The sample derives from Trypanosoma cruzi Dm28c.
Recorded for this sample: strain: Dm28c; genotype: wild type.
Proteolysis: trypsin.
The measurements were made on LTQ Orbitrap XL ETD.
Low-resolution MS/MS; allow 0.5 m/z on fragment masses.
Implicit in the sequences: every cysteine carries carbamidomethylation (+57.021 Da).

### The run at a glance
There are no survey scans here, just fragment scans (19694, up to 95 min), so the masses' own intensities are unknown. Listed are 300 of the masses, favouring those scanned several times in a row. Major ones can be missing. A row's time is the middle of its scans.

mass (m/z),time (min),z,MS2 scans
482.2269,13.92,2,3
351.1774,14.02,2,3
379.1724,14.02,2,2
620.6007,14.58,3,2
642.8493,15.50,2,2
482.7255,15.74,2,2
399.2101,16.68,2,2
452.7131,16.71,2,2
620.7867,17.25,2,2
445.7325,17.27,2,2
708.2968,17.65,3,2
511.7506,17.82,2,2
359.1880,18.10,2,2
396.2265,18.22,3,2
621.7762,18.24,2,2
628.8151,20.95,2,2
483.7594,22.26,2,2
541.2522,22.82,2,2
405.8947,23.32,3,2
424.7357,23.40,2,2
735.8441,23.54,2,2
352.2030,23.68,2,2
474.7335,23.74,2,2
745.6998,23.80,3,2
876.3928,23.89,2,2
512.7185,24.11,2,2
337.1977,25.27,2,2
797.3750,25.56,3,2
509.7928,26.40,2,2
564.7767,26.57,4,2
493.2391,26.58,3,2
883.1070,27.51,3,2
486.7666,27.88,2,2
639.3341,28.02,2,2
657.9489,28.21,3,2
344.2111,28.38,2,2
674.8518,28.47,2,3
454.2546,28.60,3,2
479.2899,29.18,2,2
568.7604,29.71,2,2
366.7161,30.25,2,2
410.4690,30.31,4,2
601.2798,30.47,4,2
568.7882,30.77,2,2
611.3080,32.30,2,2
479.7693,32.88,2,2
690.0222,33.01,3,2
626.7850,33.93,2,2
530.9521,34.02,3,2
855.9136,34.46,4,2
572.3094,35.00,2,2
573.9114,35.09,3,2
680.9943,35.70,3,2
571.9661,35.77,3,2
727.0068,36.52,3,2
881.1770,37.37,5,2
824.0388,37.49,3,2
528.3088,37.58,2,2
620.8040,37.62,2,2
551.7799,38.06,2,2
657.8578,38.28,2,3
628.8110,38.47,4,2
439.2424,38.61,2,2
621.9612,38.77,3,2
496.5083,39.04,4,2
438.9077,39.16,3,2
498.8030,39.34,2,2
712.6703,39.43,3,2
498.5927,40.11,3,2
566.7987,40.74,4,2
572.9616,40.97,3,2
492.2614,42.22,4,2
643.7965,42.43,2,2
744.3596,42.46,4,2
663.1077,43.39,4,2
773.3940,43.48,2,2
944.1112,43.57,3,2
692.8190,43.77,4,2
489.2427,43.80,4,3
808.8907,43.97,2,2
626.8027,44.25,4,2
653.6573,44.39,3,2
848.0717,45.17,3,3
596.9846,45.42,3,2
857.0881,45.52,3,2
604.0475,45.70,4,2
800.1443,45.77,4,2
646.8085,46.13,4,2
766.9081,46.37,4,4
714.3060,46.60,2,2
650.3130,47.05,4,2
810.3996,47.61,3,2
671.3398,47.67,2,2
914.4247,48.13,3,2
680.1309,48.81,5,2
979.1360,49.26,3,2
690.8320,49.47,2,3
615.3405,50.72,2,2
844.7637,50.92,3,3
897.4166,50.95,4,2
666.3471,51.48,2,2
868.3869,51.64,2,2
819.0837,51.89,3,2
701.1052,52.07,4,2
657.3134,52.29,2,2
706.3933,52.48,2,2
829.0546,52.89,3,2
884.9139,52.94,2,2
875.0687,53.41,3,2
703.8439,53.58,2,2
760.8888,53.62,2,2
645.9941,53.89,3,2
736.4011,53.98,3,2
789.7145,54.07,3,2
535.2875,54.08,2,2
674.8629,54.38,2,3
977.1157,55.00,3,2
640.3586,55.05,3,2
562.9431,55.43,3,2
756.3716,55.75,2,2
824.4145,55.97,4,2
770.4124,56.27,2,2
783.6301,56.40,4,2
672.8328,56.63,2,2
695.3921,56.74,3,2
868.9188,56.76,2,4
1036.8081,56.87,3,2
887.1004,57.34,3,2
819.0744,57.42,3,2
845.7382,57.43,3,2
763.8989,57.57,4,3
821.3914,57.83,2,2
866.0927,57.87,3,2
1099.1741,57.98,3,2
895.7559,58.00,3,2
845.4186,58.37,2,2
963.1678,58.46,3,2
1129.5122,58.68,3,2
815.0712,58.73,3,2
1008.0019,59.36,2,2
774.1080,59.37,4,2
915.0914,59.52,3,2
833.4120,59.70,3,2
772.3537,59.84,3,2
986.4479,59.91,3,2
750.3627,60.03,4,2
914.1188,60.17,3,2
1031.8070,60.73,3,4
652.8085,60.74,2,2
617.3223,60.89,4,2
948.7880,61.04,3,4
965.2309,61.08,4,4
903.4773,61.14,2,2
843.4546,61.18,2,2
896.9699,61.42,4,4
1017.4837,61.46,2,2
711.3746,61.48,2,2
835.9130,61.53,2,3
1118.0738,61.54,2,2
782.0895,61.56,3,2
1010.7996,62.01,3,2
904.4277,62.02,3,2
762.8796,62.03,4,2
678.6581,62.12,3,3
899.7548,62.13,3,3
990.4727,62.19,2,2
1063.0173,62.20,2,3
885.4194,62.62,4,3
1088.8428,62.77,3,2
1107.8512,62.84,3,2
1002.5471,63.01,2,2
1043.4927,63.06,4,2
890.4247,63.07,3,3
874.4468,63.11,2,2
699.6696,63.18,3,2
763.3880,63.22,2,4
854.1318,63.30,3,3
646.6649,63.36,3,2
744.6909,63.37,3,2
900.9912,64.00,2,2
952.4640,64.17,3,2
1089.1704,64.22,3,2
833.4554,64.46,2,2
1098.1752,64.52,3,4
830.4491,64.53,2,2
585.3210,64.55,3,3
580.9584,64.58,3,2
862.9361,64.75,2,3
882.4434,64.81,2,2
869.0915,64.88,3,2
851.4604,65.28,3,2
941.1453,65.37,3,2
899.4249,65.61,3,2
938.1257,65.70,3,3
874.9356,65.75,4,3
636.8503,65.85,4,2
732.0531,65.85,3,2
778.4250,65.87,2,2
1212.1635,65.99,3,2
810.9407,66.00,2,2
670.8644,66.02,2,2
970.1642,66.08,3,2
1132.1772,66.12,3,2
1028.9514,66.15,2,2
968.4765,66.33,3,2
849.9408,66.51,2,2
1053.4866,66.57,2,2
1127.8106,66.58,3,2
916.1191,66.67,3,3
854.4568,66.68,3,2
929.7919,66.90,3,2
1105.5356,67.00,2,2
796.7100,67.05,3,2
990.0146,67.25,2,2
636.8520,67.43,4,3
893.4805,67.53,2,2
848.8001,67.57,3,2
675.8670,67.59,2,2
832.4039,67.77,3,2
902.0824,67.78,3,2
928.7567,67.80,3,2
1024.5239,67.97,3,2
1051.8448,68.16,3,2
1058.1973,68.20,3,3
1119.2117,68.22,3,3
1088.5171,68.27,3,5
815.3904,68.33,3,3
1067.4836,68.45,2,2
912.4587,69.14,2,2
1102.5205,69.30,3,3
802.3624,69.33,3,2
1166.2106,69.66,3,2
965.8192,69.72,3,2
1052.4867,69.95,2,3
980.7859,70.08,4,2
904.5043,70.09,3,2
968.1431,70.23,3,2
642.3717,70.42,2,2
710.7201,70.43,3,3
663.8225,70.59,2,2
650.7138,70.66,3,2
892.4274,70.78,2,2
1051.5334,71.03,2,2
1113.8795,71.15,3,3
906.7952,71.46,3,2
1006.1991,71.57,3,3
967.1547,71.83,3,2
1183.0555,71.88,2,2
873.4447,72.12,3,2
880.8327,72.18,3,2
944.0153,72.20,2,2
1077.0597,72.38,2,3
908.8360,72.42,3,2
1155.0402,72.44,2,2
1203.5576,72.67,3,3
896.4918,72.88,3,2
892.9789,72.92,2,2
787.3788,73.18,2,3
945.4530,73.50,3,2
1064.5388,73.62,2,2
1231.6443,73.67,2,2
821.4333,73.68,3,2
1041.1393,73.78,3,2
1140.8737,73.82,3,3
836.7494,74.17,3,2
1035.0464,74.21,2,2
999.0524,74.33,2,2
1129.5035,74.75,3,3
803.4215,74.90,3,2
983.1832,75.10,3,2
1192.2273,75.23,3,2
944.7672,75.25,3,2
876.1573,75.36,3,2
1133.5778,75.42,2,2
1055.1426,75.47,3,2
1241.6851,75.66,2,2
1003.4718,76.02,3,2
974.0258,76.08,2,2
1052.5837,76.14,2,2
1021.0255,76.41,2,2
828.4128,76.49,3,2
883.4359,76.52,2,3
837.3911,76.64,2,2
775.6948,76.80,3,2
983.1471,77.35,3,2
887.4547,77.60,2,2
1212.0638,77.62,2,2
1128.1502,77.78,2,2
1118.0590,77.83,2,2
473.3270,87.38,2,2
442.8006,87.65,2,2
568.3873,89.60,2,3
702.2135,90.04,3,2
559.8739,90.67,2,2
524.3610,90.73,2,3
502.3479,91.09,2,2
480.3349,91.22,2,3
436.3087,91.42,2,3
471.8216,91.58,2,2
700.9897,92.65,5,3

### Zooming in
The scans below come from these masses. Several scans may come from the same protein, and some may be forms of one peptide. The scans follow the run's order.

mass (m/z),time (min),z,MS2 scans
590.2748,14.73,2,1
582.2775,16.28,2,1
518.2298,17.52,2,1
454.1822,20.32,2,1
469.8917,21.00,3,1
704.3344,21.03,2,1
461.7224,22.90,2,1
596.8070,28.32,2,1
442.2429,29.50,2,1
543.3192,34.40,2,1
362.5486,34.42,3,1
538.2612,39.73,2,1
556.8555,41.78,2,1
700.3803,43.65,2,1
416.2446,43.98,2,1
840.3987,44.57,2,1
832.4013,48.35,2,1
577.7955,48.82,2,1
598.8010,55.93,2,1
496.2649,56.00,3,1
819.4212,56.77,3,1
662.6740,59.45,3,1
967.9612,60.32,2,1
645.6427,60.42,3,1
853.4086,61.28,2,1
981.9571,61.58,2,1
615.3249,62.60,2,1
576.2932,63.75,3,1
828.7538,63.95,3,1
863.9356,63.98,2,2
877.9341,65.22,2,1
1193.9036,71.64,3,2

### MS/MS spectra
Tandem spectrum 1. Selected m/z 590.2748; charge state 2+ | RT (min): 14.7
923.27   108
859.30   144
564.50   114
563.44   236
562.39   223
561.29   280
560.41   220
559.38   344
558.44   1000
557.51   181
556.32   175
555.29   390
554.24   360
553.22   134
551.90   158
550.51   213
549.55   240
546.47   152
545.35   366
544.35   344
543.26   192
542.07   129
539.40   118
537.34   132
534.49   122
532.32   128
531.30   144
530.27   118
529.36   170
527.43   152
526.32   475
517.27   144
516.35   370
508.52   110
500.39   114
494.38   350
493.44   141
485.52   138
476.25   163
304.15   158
Peak identities: 304.15 y2+, 923.27 y7+, 526.32 y8++, 859.30 b7-NH3+
First choice: KKNNDM(ox)EER, probability 0.95

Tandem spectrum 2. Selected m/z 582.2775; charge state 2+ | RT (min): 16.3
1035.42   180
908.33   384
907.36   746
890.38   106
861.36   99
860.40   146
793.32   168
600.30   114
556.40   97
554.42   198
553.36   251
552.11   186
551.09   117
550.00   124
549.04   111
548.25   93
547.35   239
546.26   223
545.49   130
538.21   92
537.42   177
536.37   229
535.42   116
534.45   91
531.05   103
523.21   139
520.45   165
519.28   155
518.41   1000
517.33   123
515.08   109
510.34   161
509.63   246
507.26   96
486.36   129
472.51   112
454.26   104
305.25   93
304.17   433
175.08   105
Against scan 1, the neutral mass is about 15.99 Da lighter. Shared peaks include that scan's y2+. Moved by the same mass, divided by the ion's charge: scan 1's y7+ to 907.36, y8++ to 518.41.
Peak identities: 175.08 y1+, 304.17 y2+, 793.32 y6+, 907.36 y7+, 454.26 y7++, 1035.42 y8+, 518.41 y8++, 600.30 b5+, 860.40 b7+, 546.26 y4-H2O+, 861.36 b7+ iso1, 908.33 y7+ iso1
First choice: KKNNDMEER, probability 0.99

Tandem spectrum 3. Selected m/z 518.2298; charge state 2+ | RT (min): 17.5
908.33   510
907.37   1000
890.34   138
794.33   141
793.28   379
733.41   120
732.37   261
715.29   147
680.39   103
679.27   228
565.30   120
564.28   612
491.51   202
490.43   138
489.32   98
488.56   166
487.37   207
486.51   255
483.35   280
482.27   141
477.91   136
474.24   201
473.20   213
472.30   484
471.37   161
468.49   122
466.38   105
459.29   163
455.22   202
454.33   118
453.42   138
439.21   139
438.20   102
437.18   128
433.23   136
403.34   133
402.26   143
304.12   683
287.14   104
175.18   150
Compared with scan 2, this peptide measures about 128.10 Da lighter. Shared peaks include scan 2's y1+, y2+, y6+ and y7+. Shifted by that mass: that scan's b5+ to 472.30 (b4+ here), b7+ to 732.37 (b6+ here).
Peak identities: 175.18 y1+, 304.12 y2+, 433.23 y3+, 564.28 y4+, 679.27 y5+, 793.28 y6+, 907.37 y7+, 472.30 b4+, 732.37 b6+, 287.14 y2-NH3+, 890.34 y7-NH3+, 455.22 b4-NH3+, 715.29 b6-NH3+, 565.30 y4+ iso1, 680.39 y5+ iso1, 733.41 b6+ iso1, 794.33 y6+ iso1, 908.33 y7+ iso1
First choice: KNNDMEER, probability 0.99

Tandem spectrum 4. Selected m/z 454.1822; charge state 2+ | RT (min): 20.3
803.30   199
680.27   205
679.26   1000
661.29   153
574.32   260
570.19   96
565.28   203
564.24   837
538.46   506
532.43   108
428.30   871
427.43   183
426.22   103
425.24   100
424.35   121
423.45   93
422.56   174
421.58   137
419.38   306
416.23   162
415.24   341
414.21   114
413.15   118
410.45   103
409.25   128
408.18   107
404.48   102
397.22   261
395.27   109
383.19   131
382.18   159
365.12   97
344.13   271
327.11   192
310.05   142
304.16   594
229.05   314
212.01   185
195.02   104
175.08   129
Against scan 3, this peptide measures about 128.10 Da lighter. The peaks in common include scan 3's y1+, y2+, y4+ and y5+. Moved by the same mass: scan 3's b4+ to 344.13 (b3+ here).
Peak identities: 175.08 y1+, 304.16 y2+, 564.24 y4+, 679.26 y5+, 397.22 y6++, 229.05 b2+, 344.13 b3+, 661.29 y5-H2O+, 212.01 b2-NH3+, 327.11 b3-NH3+, 565.28 y4+ iso1, 680.27 y5+ iso1
First choice: NNDMEER, probability 0.99

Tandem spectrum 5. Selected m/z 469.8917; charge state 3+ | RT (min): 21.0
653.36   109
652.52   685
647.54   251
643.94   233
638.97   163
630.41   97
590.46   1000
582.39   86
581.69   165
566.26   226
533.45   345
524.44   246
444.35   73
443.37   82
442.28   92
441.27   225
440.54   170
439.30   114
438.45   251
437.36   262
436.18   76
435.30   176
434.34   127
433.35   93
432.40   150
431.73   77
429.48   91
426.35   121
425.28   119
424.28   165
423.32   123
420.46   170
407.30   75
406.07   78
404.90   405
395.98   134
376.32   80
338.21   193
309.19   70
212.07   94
Peak identities: 338.21 y2+, 437.36 y3+, 566.26 y4+, 376.32 y6++, 404.90 y7++, 533.45 y9++, 590.46 y10++, 647.54 y11++, 212.07 b2-NH3+
First choice: NNNEQGGKEVYR, probability 0.99

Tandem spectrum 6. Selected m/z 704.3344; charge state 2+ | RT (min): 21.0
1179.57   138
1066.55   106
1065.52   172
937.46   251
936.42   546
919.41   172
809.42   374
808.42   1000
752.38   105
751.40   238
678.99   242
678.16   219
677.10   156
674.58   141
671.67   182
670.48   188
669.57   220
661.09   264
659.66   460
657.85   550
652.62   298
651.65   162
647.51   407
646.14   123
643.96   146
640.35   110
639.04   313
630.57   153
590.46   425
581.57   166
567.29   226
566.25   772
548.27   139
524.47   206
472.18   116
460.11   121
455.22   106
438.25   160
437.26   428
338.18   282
The same neutral mass as scan 5, at another charge and at about the same time. Shared peaks include that scan's y2+, y3+, y4+, y10++ and y11++.
Peak identities: 338.18 y2+, 437.26 y3+, 566.25 y4+, 751.40 y6+, 808.42 y7+, 936.42 y8+, 1065.52 y9+, 1179.57 y10+, 590.46 y10++, 647.51 y11++, 472.18 b4+, 548.27 y4-H2O+, 919.41 y8-NH3+, 455.22 b4-NH3+, 438.25 y3+ iso1, 567.29 y4+ iso1, 752.38 y6+ iso1, 809.42 y7+ iso1, 937.46 y8+ iso1, 1066.55 y9+ iso1
First choice: NNNEQGGKEVYR, probability 0.99

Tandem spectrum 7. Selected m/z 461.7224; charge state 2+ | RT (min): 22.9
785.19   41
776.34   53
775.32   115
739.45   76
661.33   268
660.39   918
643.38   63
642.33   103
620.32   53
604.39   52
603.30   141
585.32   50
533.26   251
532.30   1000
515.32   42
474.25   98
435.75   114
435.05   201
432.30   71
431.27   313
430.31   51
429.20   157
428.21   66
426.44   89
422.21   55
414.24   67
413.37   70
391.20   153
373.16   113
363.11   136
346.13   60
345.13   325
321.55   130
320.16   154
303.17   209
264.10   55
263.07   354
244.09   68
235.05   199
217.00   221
Peak identities: 303.17 y2+, 431.27 y3+, 532.30 y4+, 603.30 y5+, 660.39 y6+, 775.32 y7+, 263.07 b2+, 320.16 b3+, 391.20 b4+, 620.32 b6+, 515.32 y4-NH3+, 585.32 y5-H2O+, 642.33 y6-H2O+, 373.16 b4-H2O+, 474.25 b5-H2O+, 235.05 a2+, 432.30 y3+ iso1, 533.26 y4+ iso1, 604.39 y5+ iso1, 661.33 y6+ iso1, 776.34 y7+ iso1
First choice: FDGATQQR, probability 0.99

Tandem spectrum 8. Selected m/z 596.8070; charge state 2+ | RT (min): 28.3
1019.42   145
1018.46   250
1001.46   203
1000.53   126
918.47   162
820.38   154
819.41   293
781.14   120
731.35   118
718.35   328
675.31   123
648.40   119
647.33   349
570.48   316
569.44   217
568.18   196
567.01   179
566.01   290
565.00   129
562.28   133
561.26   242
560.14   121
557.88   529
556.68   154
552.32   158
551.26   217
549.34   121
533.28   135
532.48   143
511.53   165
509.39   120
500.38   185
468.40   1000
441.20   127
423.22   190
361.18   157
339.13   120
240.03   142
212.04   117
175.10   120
Peak identities: 175.10 y1+, 361.18 y3+, 468.40 y8++, 1018.46 b9+, 647.33 y5-NH3+, 718.35 y6-NH3+, 819.41 y7-NH3+, 918.47 y8-NH3+, 240.03 b2-H2O+, 339.13 b3-H2O+, 441.20 b4-NH3+, 1000.53 b9-H2O+, 1001.46 b9-NH3+, 648.40 y5-NH3+ iso1, 820.38 y7-NH3+ iso1, 1019.42 b9+ iso1
First choice: QEVTAFRGER, probability 0.85; or something else, probability 0.15

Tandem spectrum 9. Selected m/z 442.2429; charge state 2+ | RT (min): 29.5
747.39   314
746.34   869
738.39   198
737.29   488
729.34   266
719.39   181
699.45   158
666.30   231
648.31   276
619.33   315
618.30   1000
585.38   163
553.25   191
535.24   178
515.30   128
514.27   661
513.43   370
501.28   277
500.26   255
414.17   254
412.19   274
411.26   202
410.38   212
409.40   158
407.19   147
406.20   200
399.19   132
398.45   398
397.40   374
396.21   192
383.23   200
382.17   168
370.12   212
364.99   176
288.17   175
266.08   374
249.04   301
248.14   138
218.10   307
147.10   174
Peak identities: 147.10 y1+, 218.10 y2+, 618.30 y5+, 746.34 y6+, 266.08 b2+, 553.25 b4+, 666.30 b5+, 737.29 b6+, 414.17 y4-H2O+, 729.34 y6-NH3+, 248.14 b2-H2O+, 249.04 b2-NH3+, 535.24 b4-H2O+, 648.31 b5-H2O+, 719.39 b6-H2O+, 619.33 y5+ iso1, 738.39 b6+ iso1, 747.39 y6+ iso1
First choice: HQWTIAK, probability 0.99

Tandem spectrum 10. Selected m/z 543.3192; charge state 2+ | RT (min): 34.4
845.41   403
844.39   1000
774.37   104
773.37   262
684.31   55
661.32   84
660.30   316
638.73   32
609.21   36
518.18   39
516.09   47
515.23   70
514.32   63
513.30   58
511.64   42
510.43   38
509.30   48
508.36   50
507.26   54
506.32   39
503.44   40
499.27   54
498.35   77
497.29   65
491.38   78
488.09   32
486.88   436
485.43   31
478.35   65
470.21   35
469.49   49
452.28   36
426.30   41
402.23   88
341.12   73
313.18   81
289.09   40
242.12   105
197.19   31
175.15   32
Peak identities: 175.15 y1+, 289.09 y2+, 402.23 y3+, 660.30 y5+, 773.37 y6+, 844.39 y7+, 486.88 y8++, 242.12 b2+, 313.18 b3+, 426.30 b4+, 684.31 b6+, 513.30 y4-H2O+, 514.32 y4-NH3+, 661.32 y5+ iso1, 774.37 y6+ iso1, 845.41 y7+ iso1
First choice: IKALEEINR, probability 0.99

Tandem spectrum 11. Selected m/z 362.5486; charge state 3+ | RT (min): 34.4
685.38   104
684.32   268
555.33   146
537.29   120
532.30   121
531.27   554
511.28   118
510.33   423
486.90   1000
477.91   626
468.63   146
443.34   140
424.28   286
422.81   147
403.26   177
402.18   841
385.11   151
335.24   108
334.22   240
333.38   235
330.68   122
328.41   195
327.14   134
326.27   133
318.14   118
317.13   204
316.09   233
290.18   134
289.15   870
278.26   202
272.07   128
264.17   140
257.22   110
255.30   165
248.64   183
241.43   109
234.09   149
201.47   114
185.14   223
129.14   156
The same neutral mass as scan 10, at another charge and at about the same time. Recurring here: that scan's b6+, y2+, y3+ and y8++.
Peak identities: 289.15 y2+, 402.18 y3+, 531.27 y4+, 330.68 y5++, 422.81 y7++, 486.90 y8++, 555.33 b5+, 278.26 b5++, 684.32 b6+, 272.07 y2-NH3+, 477.91 y8-H2O++, 537.29 b5-H2O+, 403.26 y3+ iso1, 532.30 y4+ iso1, 685.38 b6+ iso1
First choice: IKALEEINR, probability 0.99

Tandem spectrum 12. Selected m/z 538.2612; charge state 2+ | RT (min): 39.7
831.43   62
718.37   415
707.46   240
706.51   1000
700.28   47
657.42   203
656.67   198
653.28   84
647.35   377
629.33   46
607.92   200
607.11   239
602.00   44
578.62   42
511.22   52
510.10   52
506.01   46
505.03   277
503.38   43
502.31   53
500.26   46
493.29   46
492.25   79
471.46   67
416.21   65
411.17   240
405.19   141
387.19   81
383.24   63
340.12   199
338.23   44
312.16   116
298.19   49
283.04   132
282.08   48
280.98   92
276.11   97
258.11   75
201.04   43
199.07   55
Peak identities: 276.11 y2+, 405.19 y3+, 647.35 y5+, 718.37 y6+, 831.43 y7+, 416.21 y7++, 258.11 y2-H2O+, 387.19 y3-H2O+, 500.26 y4-H2O+, 629.33 y5-H2O+, 700.28 y6-H2O+, 340.12 b3-H2O+, 411.17 b4-H2O+, 653.28 b6-H2O+
First choice: EDIAELEEK, probability 0.98

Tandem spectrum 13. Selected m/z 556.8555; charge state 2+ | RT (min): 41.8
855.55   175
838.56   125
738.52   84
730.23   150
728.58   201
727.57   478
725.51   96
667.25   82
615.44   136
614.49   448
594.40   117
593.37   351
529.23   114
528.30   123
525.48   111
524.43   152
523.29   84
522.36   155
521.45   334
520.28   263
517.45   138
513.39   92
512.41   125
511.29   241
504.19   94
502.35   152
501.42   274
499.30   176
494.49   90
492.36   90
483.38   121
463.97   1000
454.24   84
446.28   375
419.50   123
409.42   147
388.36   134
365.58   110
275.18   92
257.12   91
Peak identities: 275.18 y2+, 388.36 y3+, 501.42 y4+, 614.49 y5+, 727.57 y6+, 855.55 y7+, 463.97 y8++, 521.45 y9++, 499.30 b5+, 725.51 b7+, 838.56 b8+, 483.38 y4-H2O+, 615.44 y5+ iso1, 728.58 y6+ iso1
First choice: ADAQILLLKK, probability 0.99

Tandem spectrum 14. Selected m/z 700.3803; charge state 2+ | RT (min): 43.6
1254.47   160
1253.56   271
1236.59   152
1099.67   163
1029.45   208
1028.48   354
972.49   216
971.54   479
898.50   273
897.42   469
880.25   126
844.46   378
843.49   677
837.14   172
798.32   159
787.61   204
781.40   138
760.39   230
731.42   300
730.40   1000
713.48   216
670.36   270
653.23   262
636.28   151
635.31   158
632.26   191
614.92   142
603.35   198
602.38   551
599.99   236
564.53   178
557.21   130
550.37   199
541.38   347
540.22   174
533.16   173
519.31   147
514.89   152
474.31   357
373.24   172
Peak identities: 373.24 y3+, 474.31 y4+, 602.38 y5+, 730.40 y6+, 843.49 y7+, 971.54 y8+, 1099.67 y9+, 550.37 y9++, 614.92 y10++, 557.21 b5+, 670.36 b6+, 798.32 b7+, 1253.56 b11+, 713.48 y6-NH3+, 540.22 b5-NH3+, 653.23 b6-NH3+, 781.40 b7-NH3+, 1236.59 b11-NH3+, 603.35 y5+ iso1, 731.42 y6+ iso1, 844.46 y7+ iso1, 972.49 y8+ iso1, 1254.47 b11+ iso1
First choice: GNEQQLQQTLLK, probability 0.99

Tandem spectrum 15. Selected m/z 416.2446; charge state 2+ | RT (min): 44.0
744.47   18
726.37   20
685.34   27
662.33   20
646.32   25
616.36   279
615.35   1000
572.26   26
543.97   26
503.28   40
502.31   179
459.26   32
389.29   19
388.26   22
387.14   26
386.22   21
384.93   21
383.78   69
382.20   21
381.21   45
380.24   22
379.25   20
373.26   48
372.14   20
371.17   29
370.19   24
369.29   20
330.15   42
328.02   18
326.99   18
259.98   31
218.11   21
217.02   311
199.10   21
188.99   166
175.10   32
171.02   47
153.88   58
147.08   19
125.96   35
Peak identities: 147.08 y1+, 373.26 y3+, 502.31 y4+, 615.35 y5+, 217.02 b2+, 330.15 b3+, 459.26 b4+, 572.26 b5+, 685.34 b6+, 726.37 y6-H2O+, 199.10 b2-H2O+, 188.99 a2+, 503.28 y4+ iso1, 616.36 y5+ iso1
First choice: SEIELLK, probability 0.99

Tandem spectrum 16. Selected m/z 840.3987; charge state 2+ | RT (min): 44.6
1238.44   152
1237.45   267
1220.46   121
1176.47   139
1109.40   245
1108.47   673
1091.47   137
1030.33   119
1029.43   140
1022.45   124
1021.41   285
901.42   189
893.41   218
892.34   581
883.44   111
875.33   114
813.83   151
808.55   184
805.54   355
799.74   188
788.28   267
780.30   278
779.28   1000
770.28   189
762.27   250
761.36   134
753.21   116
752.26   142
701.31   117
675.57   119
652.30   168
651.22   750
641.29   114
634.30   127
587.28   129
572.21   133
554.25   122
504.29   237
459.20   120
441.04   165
Peak identities: 504.29 y4+, 651.22 y5+, 779.28 y6+, 892.34 y7+, 1021.41 y8+, 1108.47 y9+, 1237.45 y10+, 572.21 b5+, 788.28 b7+, 901.42 b8+, 1029.43 b9+, 1176.47 b10+, 762.27 y6-NH3+, 875.33 y7-NH3+, 1220.46 y10-NH3+, 554.25 b5-H2O+, 641.29 b6-H2O+, 770.28 b7-H2O+, 883.44 b8-H2O+, 652.30 y5+ iso1, 780.30 y6+ iso1, 893.41 y7+ iso1, 1022.45 y8+ iso1, 1109.40 y9+ iso1, 1238.44 y10+ iso1
First choice: ISELESELQM(ox)NTNR, probability 0.99

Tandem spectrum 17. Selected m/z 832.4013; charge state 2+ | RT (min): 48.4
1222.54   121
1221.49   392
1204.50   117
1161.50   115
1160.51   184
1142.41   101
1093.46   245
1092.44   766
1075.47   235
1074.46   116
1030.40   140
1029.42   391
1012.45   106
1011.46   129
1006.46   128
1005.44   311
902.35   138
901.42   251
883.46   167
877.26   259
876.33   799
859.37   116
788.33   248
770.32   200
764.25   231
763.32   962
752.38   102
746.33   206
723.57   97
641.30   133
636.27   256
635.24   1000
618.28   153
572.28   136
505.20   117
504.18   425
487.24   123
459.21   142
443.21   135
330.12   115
Compared with scan 16, the neutral mass is about 15.99 Da lighter. The peaks in common include scan 16's b5+, b7+, b8+, b9+ and y4+. Moved by the same mass: that scan's b10+ to 1160.51, y5+ to 635.24, y6+ to 763.32, y7+ to 876.33, y8+ to 1005.44.
Peak identities: 504.18 y4+, 635.24 y5+, 763.32 y6+, 876.33 y7+, 1005.44 y8+, 1092.44 y9+, 1221.49 y10+, 330.12 b3+, 443.21 b4+, 572.28 b5+, 788.33 b7+, 901.42 b8+, 1029.42 b9+, 1160.51 b10+, 487.24 y4-NH3+, 618.28 y5-NH3+, 746.33 y6-NH3+, 859.37 y7-NH3+, 1074.46 y9-H2O+, 1075.47 y9-NH3+, 1204.50 y10-NH3+, 641.30 b6-H2O+, 770.32 b7-H2O+, 883.46 b8-H2O+, 1011.46 b9-H2O+, 1142.41 b10-H2O+, 505.20 y4+ iso1, 636.27 y5+ iso1, 764.25 y6+ iso1, 877.26 y7+ iso1, 902.35 b8+ iso1, 1006.46 y8+ iso1, 1030.40 b9+ iso1, 1093.46 y9+ iso1, 1161.50 b10+ iso1, 1222.54 y10+ iso1
First choice: ISELESELQMNTNR, probability 0.99

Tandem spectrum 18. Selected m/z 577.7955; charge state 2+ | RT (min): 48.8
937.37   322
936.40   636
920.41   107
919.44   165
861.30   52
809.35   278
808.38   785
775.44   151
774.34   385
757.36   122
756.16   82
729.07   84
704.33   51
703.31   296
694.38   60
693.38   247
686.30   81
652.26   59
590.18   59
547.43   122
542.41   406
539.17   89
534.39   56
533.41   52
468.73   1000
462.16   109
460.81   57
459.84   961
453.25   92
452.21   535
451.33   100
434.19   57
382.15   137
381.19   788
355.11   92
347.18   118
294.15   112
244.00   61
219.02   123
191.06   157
Peak identities: 294.15 y2+, 381.19 y3+, 452.21 y4+, 693.38 y6+, 808.38 y7+, 936.40 y8+, 468.73 y8++, 542.41 y9++, 219.02 b2+, 347.18 b3+, 462.16 b4+, 590.18 b5+, 703.31 b6+, 774.34 b7+, 861.30 b8+, 919.44 y8-NH3+, 459.84 y8-H2O++, 533.41 y9-H2O++, 686.30 b6-NH3+, 757.36 b7-NH3+, 191.06 a2+, 382.15 y3+ iso1, 453.25 y4+ iso1, 694.38 y6+ iso1, 704.33 b6+ iso1, 775.44 b7+ iso1, 809.35 y7+ iso1, 920.41 y8-NH3+ iso1, 937.37 y8+ iso1
First choice: AFQDQLASFK, probability 0.99

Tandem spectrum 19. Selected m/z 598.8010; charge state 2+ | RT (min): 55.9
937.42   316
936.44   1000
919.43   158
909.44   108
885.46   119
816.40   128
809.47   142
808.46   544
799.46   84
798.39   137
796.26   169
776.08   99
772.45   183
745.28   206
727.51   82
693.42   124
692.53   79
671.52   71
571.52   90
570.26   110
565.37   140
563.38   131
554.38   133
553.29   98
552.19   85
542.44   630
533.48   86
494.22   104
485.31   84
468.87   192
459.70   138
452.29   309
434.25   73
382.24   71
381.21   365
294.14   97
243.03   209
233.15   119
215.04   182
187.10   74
Compared with scan 18, the neutral mass is about 42.01 Da heavier. Shared peaks include scan 18's y2+, y3+, y4+, y6+, y7+, y8+, y8++ and y9++. Moved by the same mass: scan 18's b6+ to 745.28, b7+ to 816.40.
Peak identities: 294.14 y2+, 381.21 y3+, 452.29 y4+, 565.37 y5+, 693.42 y6+, 808.46 y7+, 936.44 y8+, 468.87 y8++, 542.44 y9++, 745.28 b6+, 816.40 b7+, 434.25 y4-H2O+, 919.43 y8-NH3+, 533.48 y9-H2O++, 243.03 b2-H2O+, 798.39 b7-H2O+, 885.46 b8-H2O+, 233.15 a2+, 382.24 y3+ iso1, 799.46 b7-H2O+ iso1, 809.47 y7+ iso1, 937.42 y8+ iso1
First choice: (ac)-AFQDQLASFK, probability 0.55; or something else, probability 0.45

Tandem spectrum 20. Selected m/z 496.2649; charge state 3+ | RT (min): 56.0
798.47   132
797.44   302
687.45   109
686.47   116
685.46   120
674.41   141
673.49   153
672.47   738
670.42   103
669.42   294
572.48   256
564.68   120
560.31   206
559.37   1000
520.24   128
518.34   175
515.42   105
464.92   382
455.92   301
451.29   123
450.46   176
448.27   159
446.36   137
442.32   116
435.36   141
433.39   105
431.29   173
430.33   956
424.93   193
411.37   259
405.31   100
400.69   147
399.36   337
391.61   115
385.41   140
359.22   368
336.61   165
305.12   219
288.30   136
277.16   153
Peak identities: 288.30 y2+, 359.22 y3+, 430.33 y4+, 559.37 y5+, 672.47 y6+, 336.61 y6++, 400.69 y7++, 464.92 b7++, 564.68 b9++, 669.42 b5-H2O+, 399.36 b6-H2O++, 455.92 b7-H2O++, 431.29 y4+ iso1, 560.31 y5+ iso1, 670.42 b5-H2O+ iso1, 673.49 y6+ iso1
First choice: EKGWWQLEAALR, probability 0.99

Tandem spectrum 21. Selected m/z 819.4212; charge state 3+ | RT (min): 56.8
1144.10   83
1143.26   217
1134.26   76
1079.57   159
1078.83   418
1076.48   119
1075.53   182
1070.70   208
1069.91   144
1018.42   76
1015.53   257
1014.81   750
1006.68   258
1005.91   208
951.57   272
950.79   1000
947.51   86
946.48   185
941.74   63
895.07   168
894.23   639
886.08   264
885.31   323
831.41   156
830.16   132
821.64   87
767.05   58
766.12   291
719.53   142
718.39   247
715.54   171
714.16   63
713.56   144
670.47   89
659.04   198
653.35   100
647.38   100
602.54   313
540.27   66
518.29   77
Relative to scan 14, this peptide measures about 1056.50 Da heavier. Shared peaks include scan 14's b6+. Shifted by that mass, divided by the ion's charge: that scan's y9++ to 1078.83 (y18++ here), y10++ to 1143.26 (y19++ here).
Peak identities: 518.29 y4+, 647.38 y5+, 718.39 y6+, 831.41 y7+, 946.48 y8+, 1075.53 y9+, 602.54 y10++, 659.04 y11++, 715.54 y12++, 766.12 y13++, 830.16 y14++, 894.23 y15++, 950.79 y16++, 1014.81 y17++, 1078.83 y18++, 1143.26 y19++, 670.47 b6+, 941.74 y16-H2O++, 1134.26 y19-H2O++, 540.27 b5-NH3+, 653.35 b6-NH3+, 719.53 y6+ iso1, 947.51 y8+ iso1, 1076.48 y9+ iso1
First choice: GNEQQLQQTLLKEDIAELEEK, probability 0.99

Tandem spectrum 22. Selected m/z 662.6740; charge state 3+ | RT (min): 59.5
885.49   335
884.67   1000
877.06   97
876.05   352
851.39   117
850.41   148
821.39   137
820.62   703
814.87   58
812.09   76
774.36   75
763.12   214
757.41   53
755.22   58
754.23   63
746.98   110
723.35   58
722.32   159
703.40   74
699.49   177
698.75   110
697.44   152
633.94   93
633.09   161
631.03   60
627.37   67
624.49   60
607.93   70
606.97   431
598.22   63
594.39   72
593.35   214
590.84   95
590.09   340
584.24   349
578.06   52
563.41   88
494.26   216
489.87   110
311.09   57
Compared with scan 18, this peptide measures about 831.42 Da heavier. Shared peaks include scan 18's b6+ and b7+. Shifted by that mass, divided by the ion's charge: scan 18's y8++ to 884.67 (y15++ here).
Peak identities: 494.26 y4+, 593.35 y5+, 722.32 y6+, 850.41 y7+, 489.87 y8++, 563.41 y9++, 606.97 y10++, 698.75 y12++, 763.12 y13++, 820.62 y14++, 884.67 y15++, 703.40 b6+, 774.36 b7+, 697.44 b12++, 746.98 b13++, 757.41 b7-NH3+, 590.09 y15+++ or b5+, 594.39 y5+ iso1, 723.35 y6+ iso1
First choice: AFQDQLASFKQEVTAFR, probability 0.99

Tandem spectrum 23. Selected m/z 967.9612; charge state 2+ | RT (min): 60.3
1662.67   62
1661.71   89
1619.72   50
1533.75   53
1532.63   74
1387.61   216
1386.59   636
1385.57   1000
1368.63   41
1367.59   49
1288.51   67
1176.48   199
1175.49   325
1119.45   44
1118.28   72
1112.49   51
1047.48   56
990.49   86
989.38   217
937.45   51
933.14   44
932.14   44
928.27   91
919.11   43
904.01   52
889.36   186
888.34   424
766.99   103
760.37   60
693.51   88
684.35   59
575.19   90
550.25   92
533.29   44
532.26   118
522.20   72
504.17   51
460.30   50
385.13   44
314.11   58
Peak identities: 460.30 y4+, 575.19 y5+, 888.34 y8+, 989.38 y9+, 1118.28 y10+, 1175.49 y11+, 1288.51 y12+, 1385.57 y13+, 693.51 y13++, 1532.63 y14+, 766.99 y14++, 1619.72 y15+, 550.25 b5+, 760.37 b7+, 1047.48 b10+, 1661.71 b16+, 1367.59 y13-H2O+, 684.35 y13-H2O++, 385.13 b4-H2O+, 532.26 b5-H2O+, 928.27 b9-H2O+, 522.20 a5+, 533.29 b5-H2O+ iso1, 889.36 y8+ iso1, 990.49 y9+ iso1, 1119.45 y10+ iso1, 1176.48 y11+ iso1, 1386.59 y13+ iso1, 1533.75 y14+ iso1, 1662.67 b16+ iso1
First choice: APFSFPIGETPTDDADVR, probability 0.99

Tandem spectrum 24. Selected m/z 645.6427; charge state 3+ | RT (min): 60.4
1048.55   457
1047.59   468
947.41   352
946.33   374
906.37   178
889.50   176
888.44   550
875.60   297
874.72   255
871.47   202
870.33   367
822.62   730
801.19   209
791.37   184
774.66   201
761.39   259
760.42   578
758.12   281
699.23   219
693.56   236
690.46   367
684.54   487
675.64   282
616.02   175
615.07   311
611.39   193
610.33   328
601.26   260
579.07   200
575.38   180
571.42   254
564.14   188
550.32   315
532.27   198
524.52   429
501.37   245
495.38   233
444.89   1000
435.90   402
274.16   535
The same neutral mass as scan 23, in a different charge state and at about the same time. The peaks in common include that scan's b5+, b7+, b10+, y5+, y8+ and y13++.
Peak identities: 274.16 y2+, 575.38 y5+, 690.46 y6+, 791.37 y7+, 888.44 y8+, 444.89 y8++, 495.38 y9++, 693.56 y13++, 550.32 b5+, 760.42 b7+, 1047.59 b10+, 524.52 b10++, 758.12 y14-H2O++, 532.27 b5-H2O+, 822.62 b16-H2O++, 761.39 b7+ iso1, 889.50 y8+ iso1
First choice: APFSFPIGETPTDDADVR, probability 0.90

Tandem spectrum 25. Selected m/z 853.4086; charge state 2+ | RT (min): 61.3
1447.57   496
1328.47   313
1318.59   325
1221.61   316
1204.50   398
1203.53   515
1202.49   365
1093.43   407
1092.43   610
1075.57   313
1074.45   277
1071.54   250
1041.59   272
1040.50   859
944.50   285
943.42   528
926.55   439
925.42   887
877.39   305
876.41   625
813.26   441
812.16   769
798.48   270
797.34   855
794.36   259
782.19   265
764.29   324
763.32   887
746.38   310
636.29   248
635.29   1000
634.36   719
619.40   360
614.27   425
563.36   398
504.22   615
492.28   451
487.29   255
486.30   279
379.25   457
Peak identities: 504.22 y4+, 635.29 y5+, 763.32 y6+, 876.41 y7+, 1092.43 y9+, 1221.61 y10+, 614.27 b5+, 943.42 b8+, 1071.54 b9+, 1202.49 b10+, 486.30 y4-H2O+, 1074.45 y9-H2O+, 925.42 b8-H2O+, 636.29 y5+ iso1, 764.29 y6+ iso1, 877.39 y7+ iso1, 926.55 b8-H2O+ iso1, 944.50 b8+ iso1, 1093.43 y9+ iso1
First choice: (ac)-ISELESELQMNTNR, probability 0.35; or something else, probability 0.65

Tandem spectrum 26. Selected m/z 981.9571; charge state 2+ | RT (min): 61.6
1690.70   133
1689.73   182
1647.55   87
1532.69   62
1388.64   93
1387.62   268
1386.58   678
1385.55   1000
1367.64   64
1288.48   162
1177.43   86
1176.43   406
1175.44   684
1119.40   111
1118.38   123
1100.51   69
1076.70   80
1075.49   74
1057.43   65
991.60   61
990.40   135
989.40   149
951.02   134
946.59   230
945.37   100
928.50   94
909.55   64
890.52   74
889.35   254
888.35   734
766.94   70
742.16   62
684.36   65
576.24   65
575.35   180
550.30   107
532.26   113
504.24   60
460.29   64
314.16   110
Against scan 23, the neutral mass is about 27.99 Da heavier. Recurring here: scan 23's y8+, y9+, y10+, y11+, y12+, y13+, y14+ and y14++. Moved by the same mass: scan 23's b10+ to 1075.49, b16+ to 1689.73, y15+ to 1647.55.
Peak identities: 460.29 y4+, 575.35 y5+, 888.35 y8+, 989.40 y9+, 1118.38 y10+, 1175.44 y11+, 1288.48 y12+, 1385.55 y13+, 1532.69 y14+, 766.94 y14++, 1647.55 y15+, 946.59 y17++, 1075.49 b10+, 1689.73 b16+, 1100.51 y10-H2O+, 1367.64 y13-H2O+, 684.36 y13-H2O++, 1057.43 b10-H2O+, 550.30 a5+, 576.24 y5+ iso1, 889.35 y8+ iso1, 1176.43 y11+ iso1, 1386.58 y13+ iso1, 1690.70 b16+ iso1
First choice: APFS(fo)FPIGETPTDDADVR, probability 0.80; or (fo)-APFSFPIGETPTDDADVR, probability 0.10
These differ only in where the modification sits.

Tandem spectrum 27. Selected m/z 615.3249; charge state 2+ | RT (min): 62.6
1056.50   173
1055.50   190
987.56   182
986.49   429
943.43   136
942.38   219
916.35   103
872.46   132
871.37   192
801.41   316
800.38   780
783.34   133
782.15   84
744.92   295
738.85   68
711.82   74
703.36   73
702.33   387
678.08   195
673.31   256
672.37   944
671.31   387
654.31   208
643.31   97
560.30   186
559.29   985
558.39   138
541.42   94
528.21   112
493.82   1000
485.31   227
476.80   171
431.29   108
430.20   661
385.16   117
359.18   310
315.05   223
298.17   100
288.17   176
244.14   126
Relative to scan 20, the neutral mass is about 257.14 Da lighter. Shared peaks include scan 20's y2+, y3+, y5+ and y6+.
Peak identities: 288.17 y2+, 359.18 y3+, 559.29 y5+, 672.37 y6+, 986.49 y8+, 493.82 y8++, 244.14 b2+, 671.31 b5+, 871.37 b7+, 942.38 b8+, 1055.50 b9+, 654.31 b5-NH3+, 783.34 b6-NH3+, 643.31 a5+, 430.20 y4+ or b3+, 800.38 y7+ or b6+, 560.30 y5+ iso1, 673.31 y6+ iso1, 872.46 b7+ iso1, 943.43 b8+ iso1, 987.56 y8+ iso1
First choice: GWWQLEAALR, probability 0.99

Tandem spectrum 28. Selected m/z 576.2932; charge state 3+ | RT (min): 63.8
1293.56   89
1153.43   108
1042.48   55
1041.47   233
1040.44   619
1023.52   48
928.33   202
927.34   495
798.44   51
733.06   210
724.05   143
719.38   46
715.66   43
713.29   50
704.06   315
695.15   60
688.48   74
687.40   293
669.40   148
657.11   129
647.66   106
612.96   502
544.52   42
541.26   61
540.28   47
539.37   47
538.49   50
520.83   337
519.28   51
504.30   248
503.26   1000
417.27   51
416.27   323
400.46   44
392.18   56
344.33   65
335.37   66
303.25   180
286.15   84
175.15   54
Peak identities: 175.15 y1+, 303.25 y2+, 416.27 y3+, 503.26 y4+, 687.40 y6+, 344.33 y6++, 733.06 y12++, 798.44 b6+, 927.34 b7+, 1040.44 b8+, 520.83 b8++, 1153.43 b9+, 612.96 b10++, 713.29 b12++, 286.15 y2-NH3+, 724.05 y12-H2O++, 1293.56 b11-H2O+, 704.06 b12-H2O++, 647.66 b11-H2O++ or b11-NH3++, 417.27 y3+ iso1, 504.30 y4+ iso1, 688.48 y6+ iso1, 928.33 b7+ iso1, 1041.47 b8+ iso1
First choice: YVQDYEELLASIQR, probability 0.99

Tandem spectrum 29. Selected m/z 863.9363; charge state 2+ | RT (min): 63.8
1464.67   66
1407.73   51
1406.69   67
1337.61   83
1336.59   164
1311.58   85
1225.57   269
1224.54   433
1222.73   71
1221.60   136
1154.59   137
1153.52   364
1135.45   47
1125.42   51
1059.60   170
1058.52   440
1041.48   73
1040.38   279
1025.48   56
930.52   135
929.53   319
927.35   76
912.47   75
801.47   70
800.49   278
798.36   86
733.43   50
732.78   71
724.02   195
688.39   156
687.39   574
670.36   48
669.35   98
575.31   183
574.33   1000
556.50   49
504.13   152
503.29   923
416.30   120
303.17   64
Same neutral mass as scan 28, at another charge and at about the same time. Shared peaks include that scan's b7+, b8+, b9+, y2+, y3+, y4+, y6+ and y12++.
Peak identities: 303.17 y2+, 416.30 y3+, 503.29 y4+, 574.33 y5+, 687.39 y6+, 800.49 y7+, 929.53 y8+, 1058.52 y9+, 1221.60 y10+, 1336.59 y11+, 1464.67 y12+, 732.78 y12++, 798.36 b6+, 927.35 b7+, 1040.38 b8+, 1153.52 b9+, 1224.54 b10+, 1311.58 b11+, 912.47 y8-NH3+, 724.02 y12-H2O++, 1135.45 b9-H2O+, 1406.69 b12-H2O+, 669.35 b5+ or y6-H2O+, 504.13 y4+ iso1, 575.31 y5+ iso1, 688.39 y6+ iso1, 801.47 y7+ iso1, 930.52 y8+ iso1, 1059.60 y9+ iso1, 1154.59 b9+ iso1, 1222.73 y10+ iso1, 1225.57 b10+ iso1, 1337.61 y11+ iso1
First choice: YVQDYEELLASIQR, probability 0.99

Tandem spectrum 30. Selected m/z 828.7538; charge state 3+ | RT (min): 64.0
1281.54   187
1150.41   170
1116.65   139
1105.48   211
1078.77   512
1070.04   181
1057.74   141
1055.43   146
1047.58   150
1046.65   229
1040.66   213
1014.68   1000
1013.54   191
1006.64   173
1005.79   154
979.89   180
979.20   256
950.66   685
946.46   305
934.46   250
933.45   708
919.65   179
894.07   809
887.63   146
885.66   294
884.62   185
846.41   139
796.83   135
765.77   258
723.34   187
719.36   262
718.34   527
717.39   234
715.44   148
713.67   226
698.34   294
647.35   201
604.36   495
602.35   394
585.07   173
Against scan 21, the neutral mass is about 28.00 Da heavier. Shared peaks include scan 21's y8+, y10++, y12++, y13++, y15++, y16++, y17++ and y18++. Moved by the same mass: that scan's b6+ to 698.34.
Peak identities: 647.35 y5+, 718.34 y6+, 946.46 y8+, 602.35 y10++, 715.44 y12++, 765.77 y13++, 894.07 y15++, 950.66 y16++, 1014.68 y17++, 1078.77 y18++, 698.34 b6+, 1055.43 b9+, 1281.54 b11+, 919.65 b16++, 1040.66 b18++, 585.07 b10++ or b5+, 719.36 y6+ iso1
First choice: (fo)-GNEQQLQQTLLKEDIAELEEK, probability 0.70; or something else, probability 0.30

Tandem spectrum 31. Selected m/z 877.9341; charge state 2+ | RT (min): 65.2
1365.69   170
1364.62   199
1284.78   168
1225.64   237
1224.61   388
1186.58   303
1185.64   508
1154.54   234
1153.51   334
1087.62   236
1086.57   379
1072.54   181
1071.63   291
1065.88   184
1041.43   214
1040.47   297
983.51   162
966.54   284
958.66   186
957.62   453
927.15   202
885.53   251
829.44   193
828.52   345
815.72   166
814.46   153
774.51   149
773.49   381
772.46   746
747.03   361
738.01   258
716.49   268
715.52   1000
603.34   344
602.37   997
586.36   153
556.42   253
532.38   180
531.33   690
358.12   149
Relative to scan 29, this peptide measures about 28.00 Da heavier. Shared peaks include scan 29's b8+, b9+ and b10+. Shifted by that mass: scan 29's y4+ to 531.33, y5+ to 602.37, y6+ to 715.52, y7+ to 828.52, y8+ to 957.62.
Peak identities: 531.33 y4+, 602.37 y5+, 715.52 y6+, 828.52 y7+, 957.62 y8+, 1086.57 y9+, 1364.62 y11+, 747.03 y12++, 1040.47 b8+, 1153.51 b9+, 1224.61 b10+, 738.01 y12-H2O++, 532.38 y4+ iso1, 603.34 y5+ iso1, 716.49 y6+ iso1, 829.44 y7+ iso1, 958.66 y8+ iso1, 1041.43 b8+ iso1, 1087.62 y9+ iso1, 1154.54 b9+ iso1, 1225.64 b10+ iso1, 1365.69 y11+ iso1
First choice: YVQDYEELLAS(fo)IQR, probability 0.85; or something else, probability 0.15

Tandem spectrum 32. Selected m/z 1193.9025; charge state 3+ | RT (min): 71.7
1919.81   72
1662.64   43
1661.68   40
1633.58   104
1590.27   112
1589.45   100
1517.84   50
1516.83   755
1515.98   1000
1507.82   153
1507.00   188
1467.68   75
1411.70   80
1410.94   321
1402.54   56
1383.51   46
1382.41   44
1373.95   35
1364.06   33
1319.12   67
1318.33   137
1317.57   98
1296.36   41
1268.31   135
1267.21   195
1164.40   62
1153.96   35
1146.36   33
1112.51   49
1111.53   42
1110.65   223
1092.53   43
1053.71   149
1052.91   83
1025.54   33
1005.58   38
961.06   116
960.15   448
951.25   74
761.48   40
Against scan 23, the neutral mass is about 1644.78 Da heavier. Recurring here: scan 23's b16+. Shifted by that mass, divided by the ion's charge: scan 23's y13++ to 1515.98 (y27++ here), y14++ to 1589.45 (y28++ here).
Peak identities: 1005.58 y8+, 1092.53 y9+, 960.15 y16++, 1052.91 y18++, 1110.65 y19++, 1267.21 y22++, 1382.41 y24++, 1410.94 y25++, 1467.68 y26++, 1515.98 y27++, 1589.45 y28++, 1661.68 b16+, 1507.00 y27-H2O++, 1317.57 y23++ or y11-NH3+, 1662.64 b16+ iso1
First choice: APFSFPIGETPTDDADVRISELESELQMNTNR, probability 0.90

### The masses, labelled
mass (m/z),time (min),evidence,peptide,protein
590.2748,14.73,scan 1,KKNNDM(ox)EER,C2 domain-containing protein (V5B4V3)
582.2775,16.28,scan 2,KKNNDMEER,C2 domain-containing protein (V5B4V3)
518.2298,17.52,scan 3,KNNDMEER,C2 domain-containing protein (V5B4V3)
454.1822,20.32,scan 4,NNDMEER,C2 domain-containing protein (V5B4V3)
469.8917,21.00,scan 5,NNNEQGGKEVYR,C2 domain-containing protein (V5B4V3)
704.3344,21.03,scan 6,NNNEQGGKEVYR,C2 domain-containing protein (V5B4V3)
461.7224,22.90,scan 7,FDGATQQR,C2 domain-containing protein (V5B4V3)
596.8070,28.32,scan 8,QEVTAFRGER,C2 domain-containing protein (V5B4V3)
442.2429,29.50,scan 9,HQWTIAK,C2 domain-containing protein (V5B4V3)
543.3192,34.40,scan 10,IKALEEINR,C2 domain-containing protein (V5B4V3)
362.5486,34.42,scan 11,IKALEEINR,C2 domain-containing protein (V5B4V3)
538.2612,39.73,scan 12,EDIAELEEK,C2 domain-containing protein (V5B4V3)
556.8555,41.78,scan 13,ADAQILLLKK,C2 domain-containing protein (V5B4V3)
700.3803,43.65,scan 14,GNEQQLQQTLLK,C2 domain-containing protein (V5B4V3)
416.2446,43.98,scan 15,SEIELLK,C2 domain-containing protein (V5B4V3)
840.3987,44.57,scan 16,ISELESELQM(ox)NTNR,C2 domain-containing protein (V5B4V3)
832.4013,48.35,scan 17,ISELESELQMNTNR,C2 domain-containing protein (V5B4V3)
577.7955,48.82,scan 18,AFQDQLASFK,C2 domain-containing protein (V5B4V3)
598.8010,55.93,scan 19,(ac)-AFQDQLASFK (uncertain),"C2 domain-containing protein (V5B4V3), if the peptide is right"
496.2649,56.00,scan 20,EKGWWQLEAALR,C2 domain-containing protein (V5B4V3)
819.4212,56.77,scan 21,GNEQQLQQTLLKEDIAELEEK,C2 domain-containing protein (V5B4V3)
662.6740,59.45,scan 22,AFQDQLASFKQEVTAFR,C2 domain-containing protein (V5B4V3)
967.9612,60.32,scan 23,APFSFPIGETPTDDADVR,C2 domain-containing protein (V5B4V3)
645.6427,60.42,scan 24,APFSFPIGETPTDDADVR,C2 domain-containing protein (V5B4V3)
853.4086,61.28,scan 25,(ac)-ISELESELQMNTNR (only a guess),"C2 domain-containing protein (V5B4V3), if the peptide is right"
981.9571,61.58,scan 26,APFS(fo)FPIGETPTDDADVR (site uncertain),C2 domain-containing protein (V5B4V3)
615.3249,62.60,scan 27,GWWQLEAALR,C2 domain-containing protein (V5B4V3)
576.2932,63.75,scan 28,YVQDYEELLASIQR,C2 domain-containing protein (V5B4V3)
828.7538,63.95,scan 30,(fo)-GNEQQLQQTLLKEDIAELEEK (uncertain),"C2 domain-containing protein (V5B4V3), if the peptide is right"
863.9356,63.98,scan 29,YVQDYEELLASIQR,C2 domain-containing protein (V5B4V3)
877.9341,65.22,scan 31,YVQDYEELLAS(fo)IQR,C2 domain-containing protein (V5B4V3)
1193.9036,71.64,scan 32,APFSFPIGETPTDDADVRISELESELQMNTNR,C2 domain-containing protein (V5B4V3)

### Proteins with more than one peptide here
- Scans 1, 2, 3, 4, 5, 6, 7, 8, 9, 10, 11, 12, 13, 14, 15, 16, 17, 18, 20, 21, 22, 23, 24, 26, 27, 28, 29, 31 and 32: 21 peptides of C2 domain-containing protein (TCDM_11424, V5B4V3). These scans cover residues 144-161, 167-173, 183-204, 213-233, 245-295 and 300-340 of its 934 residues. Scans 19, 25 and 30 may belong here too.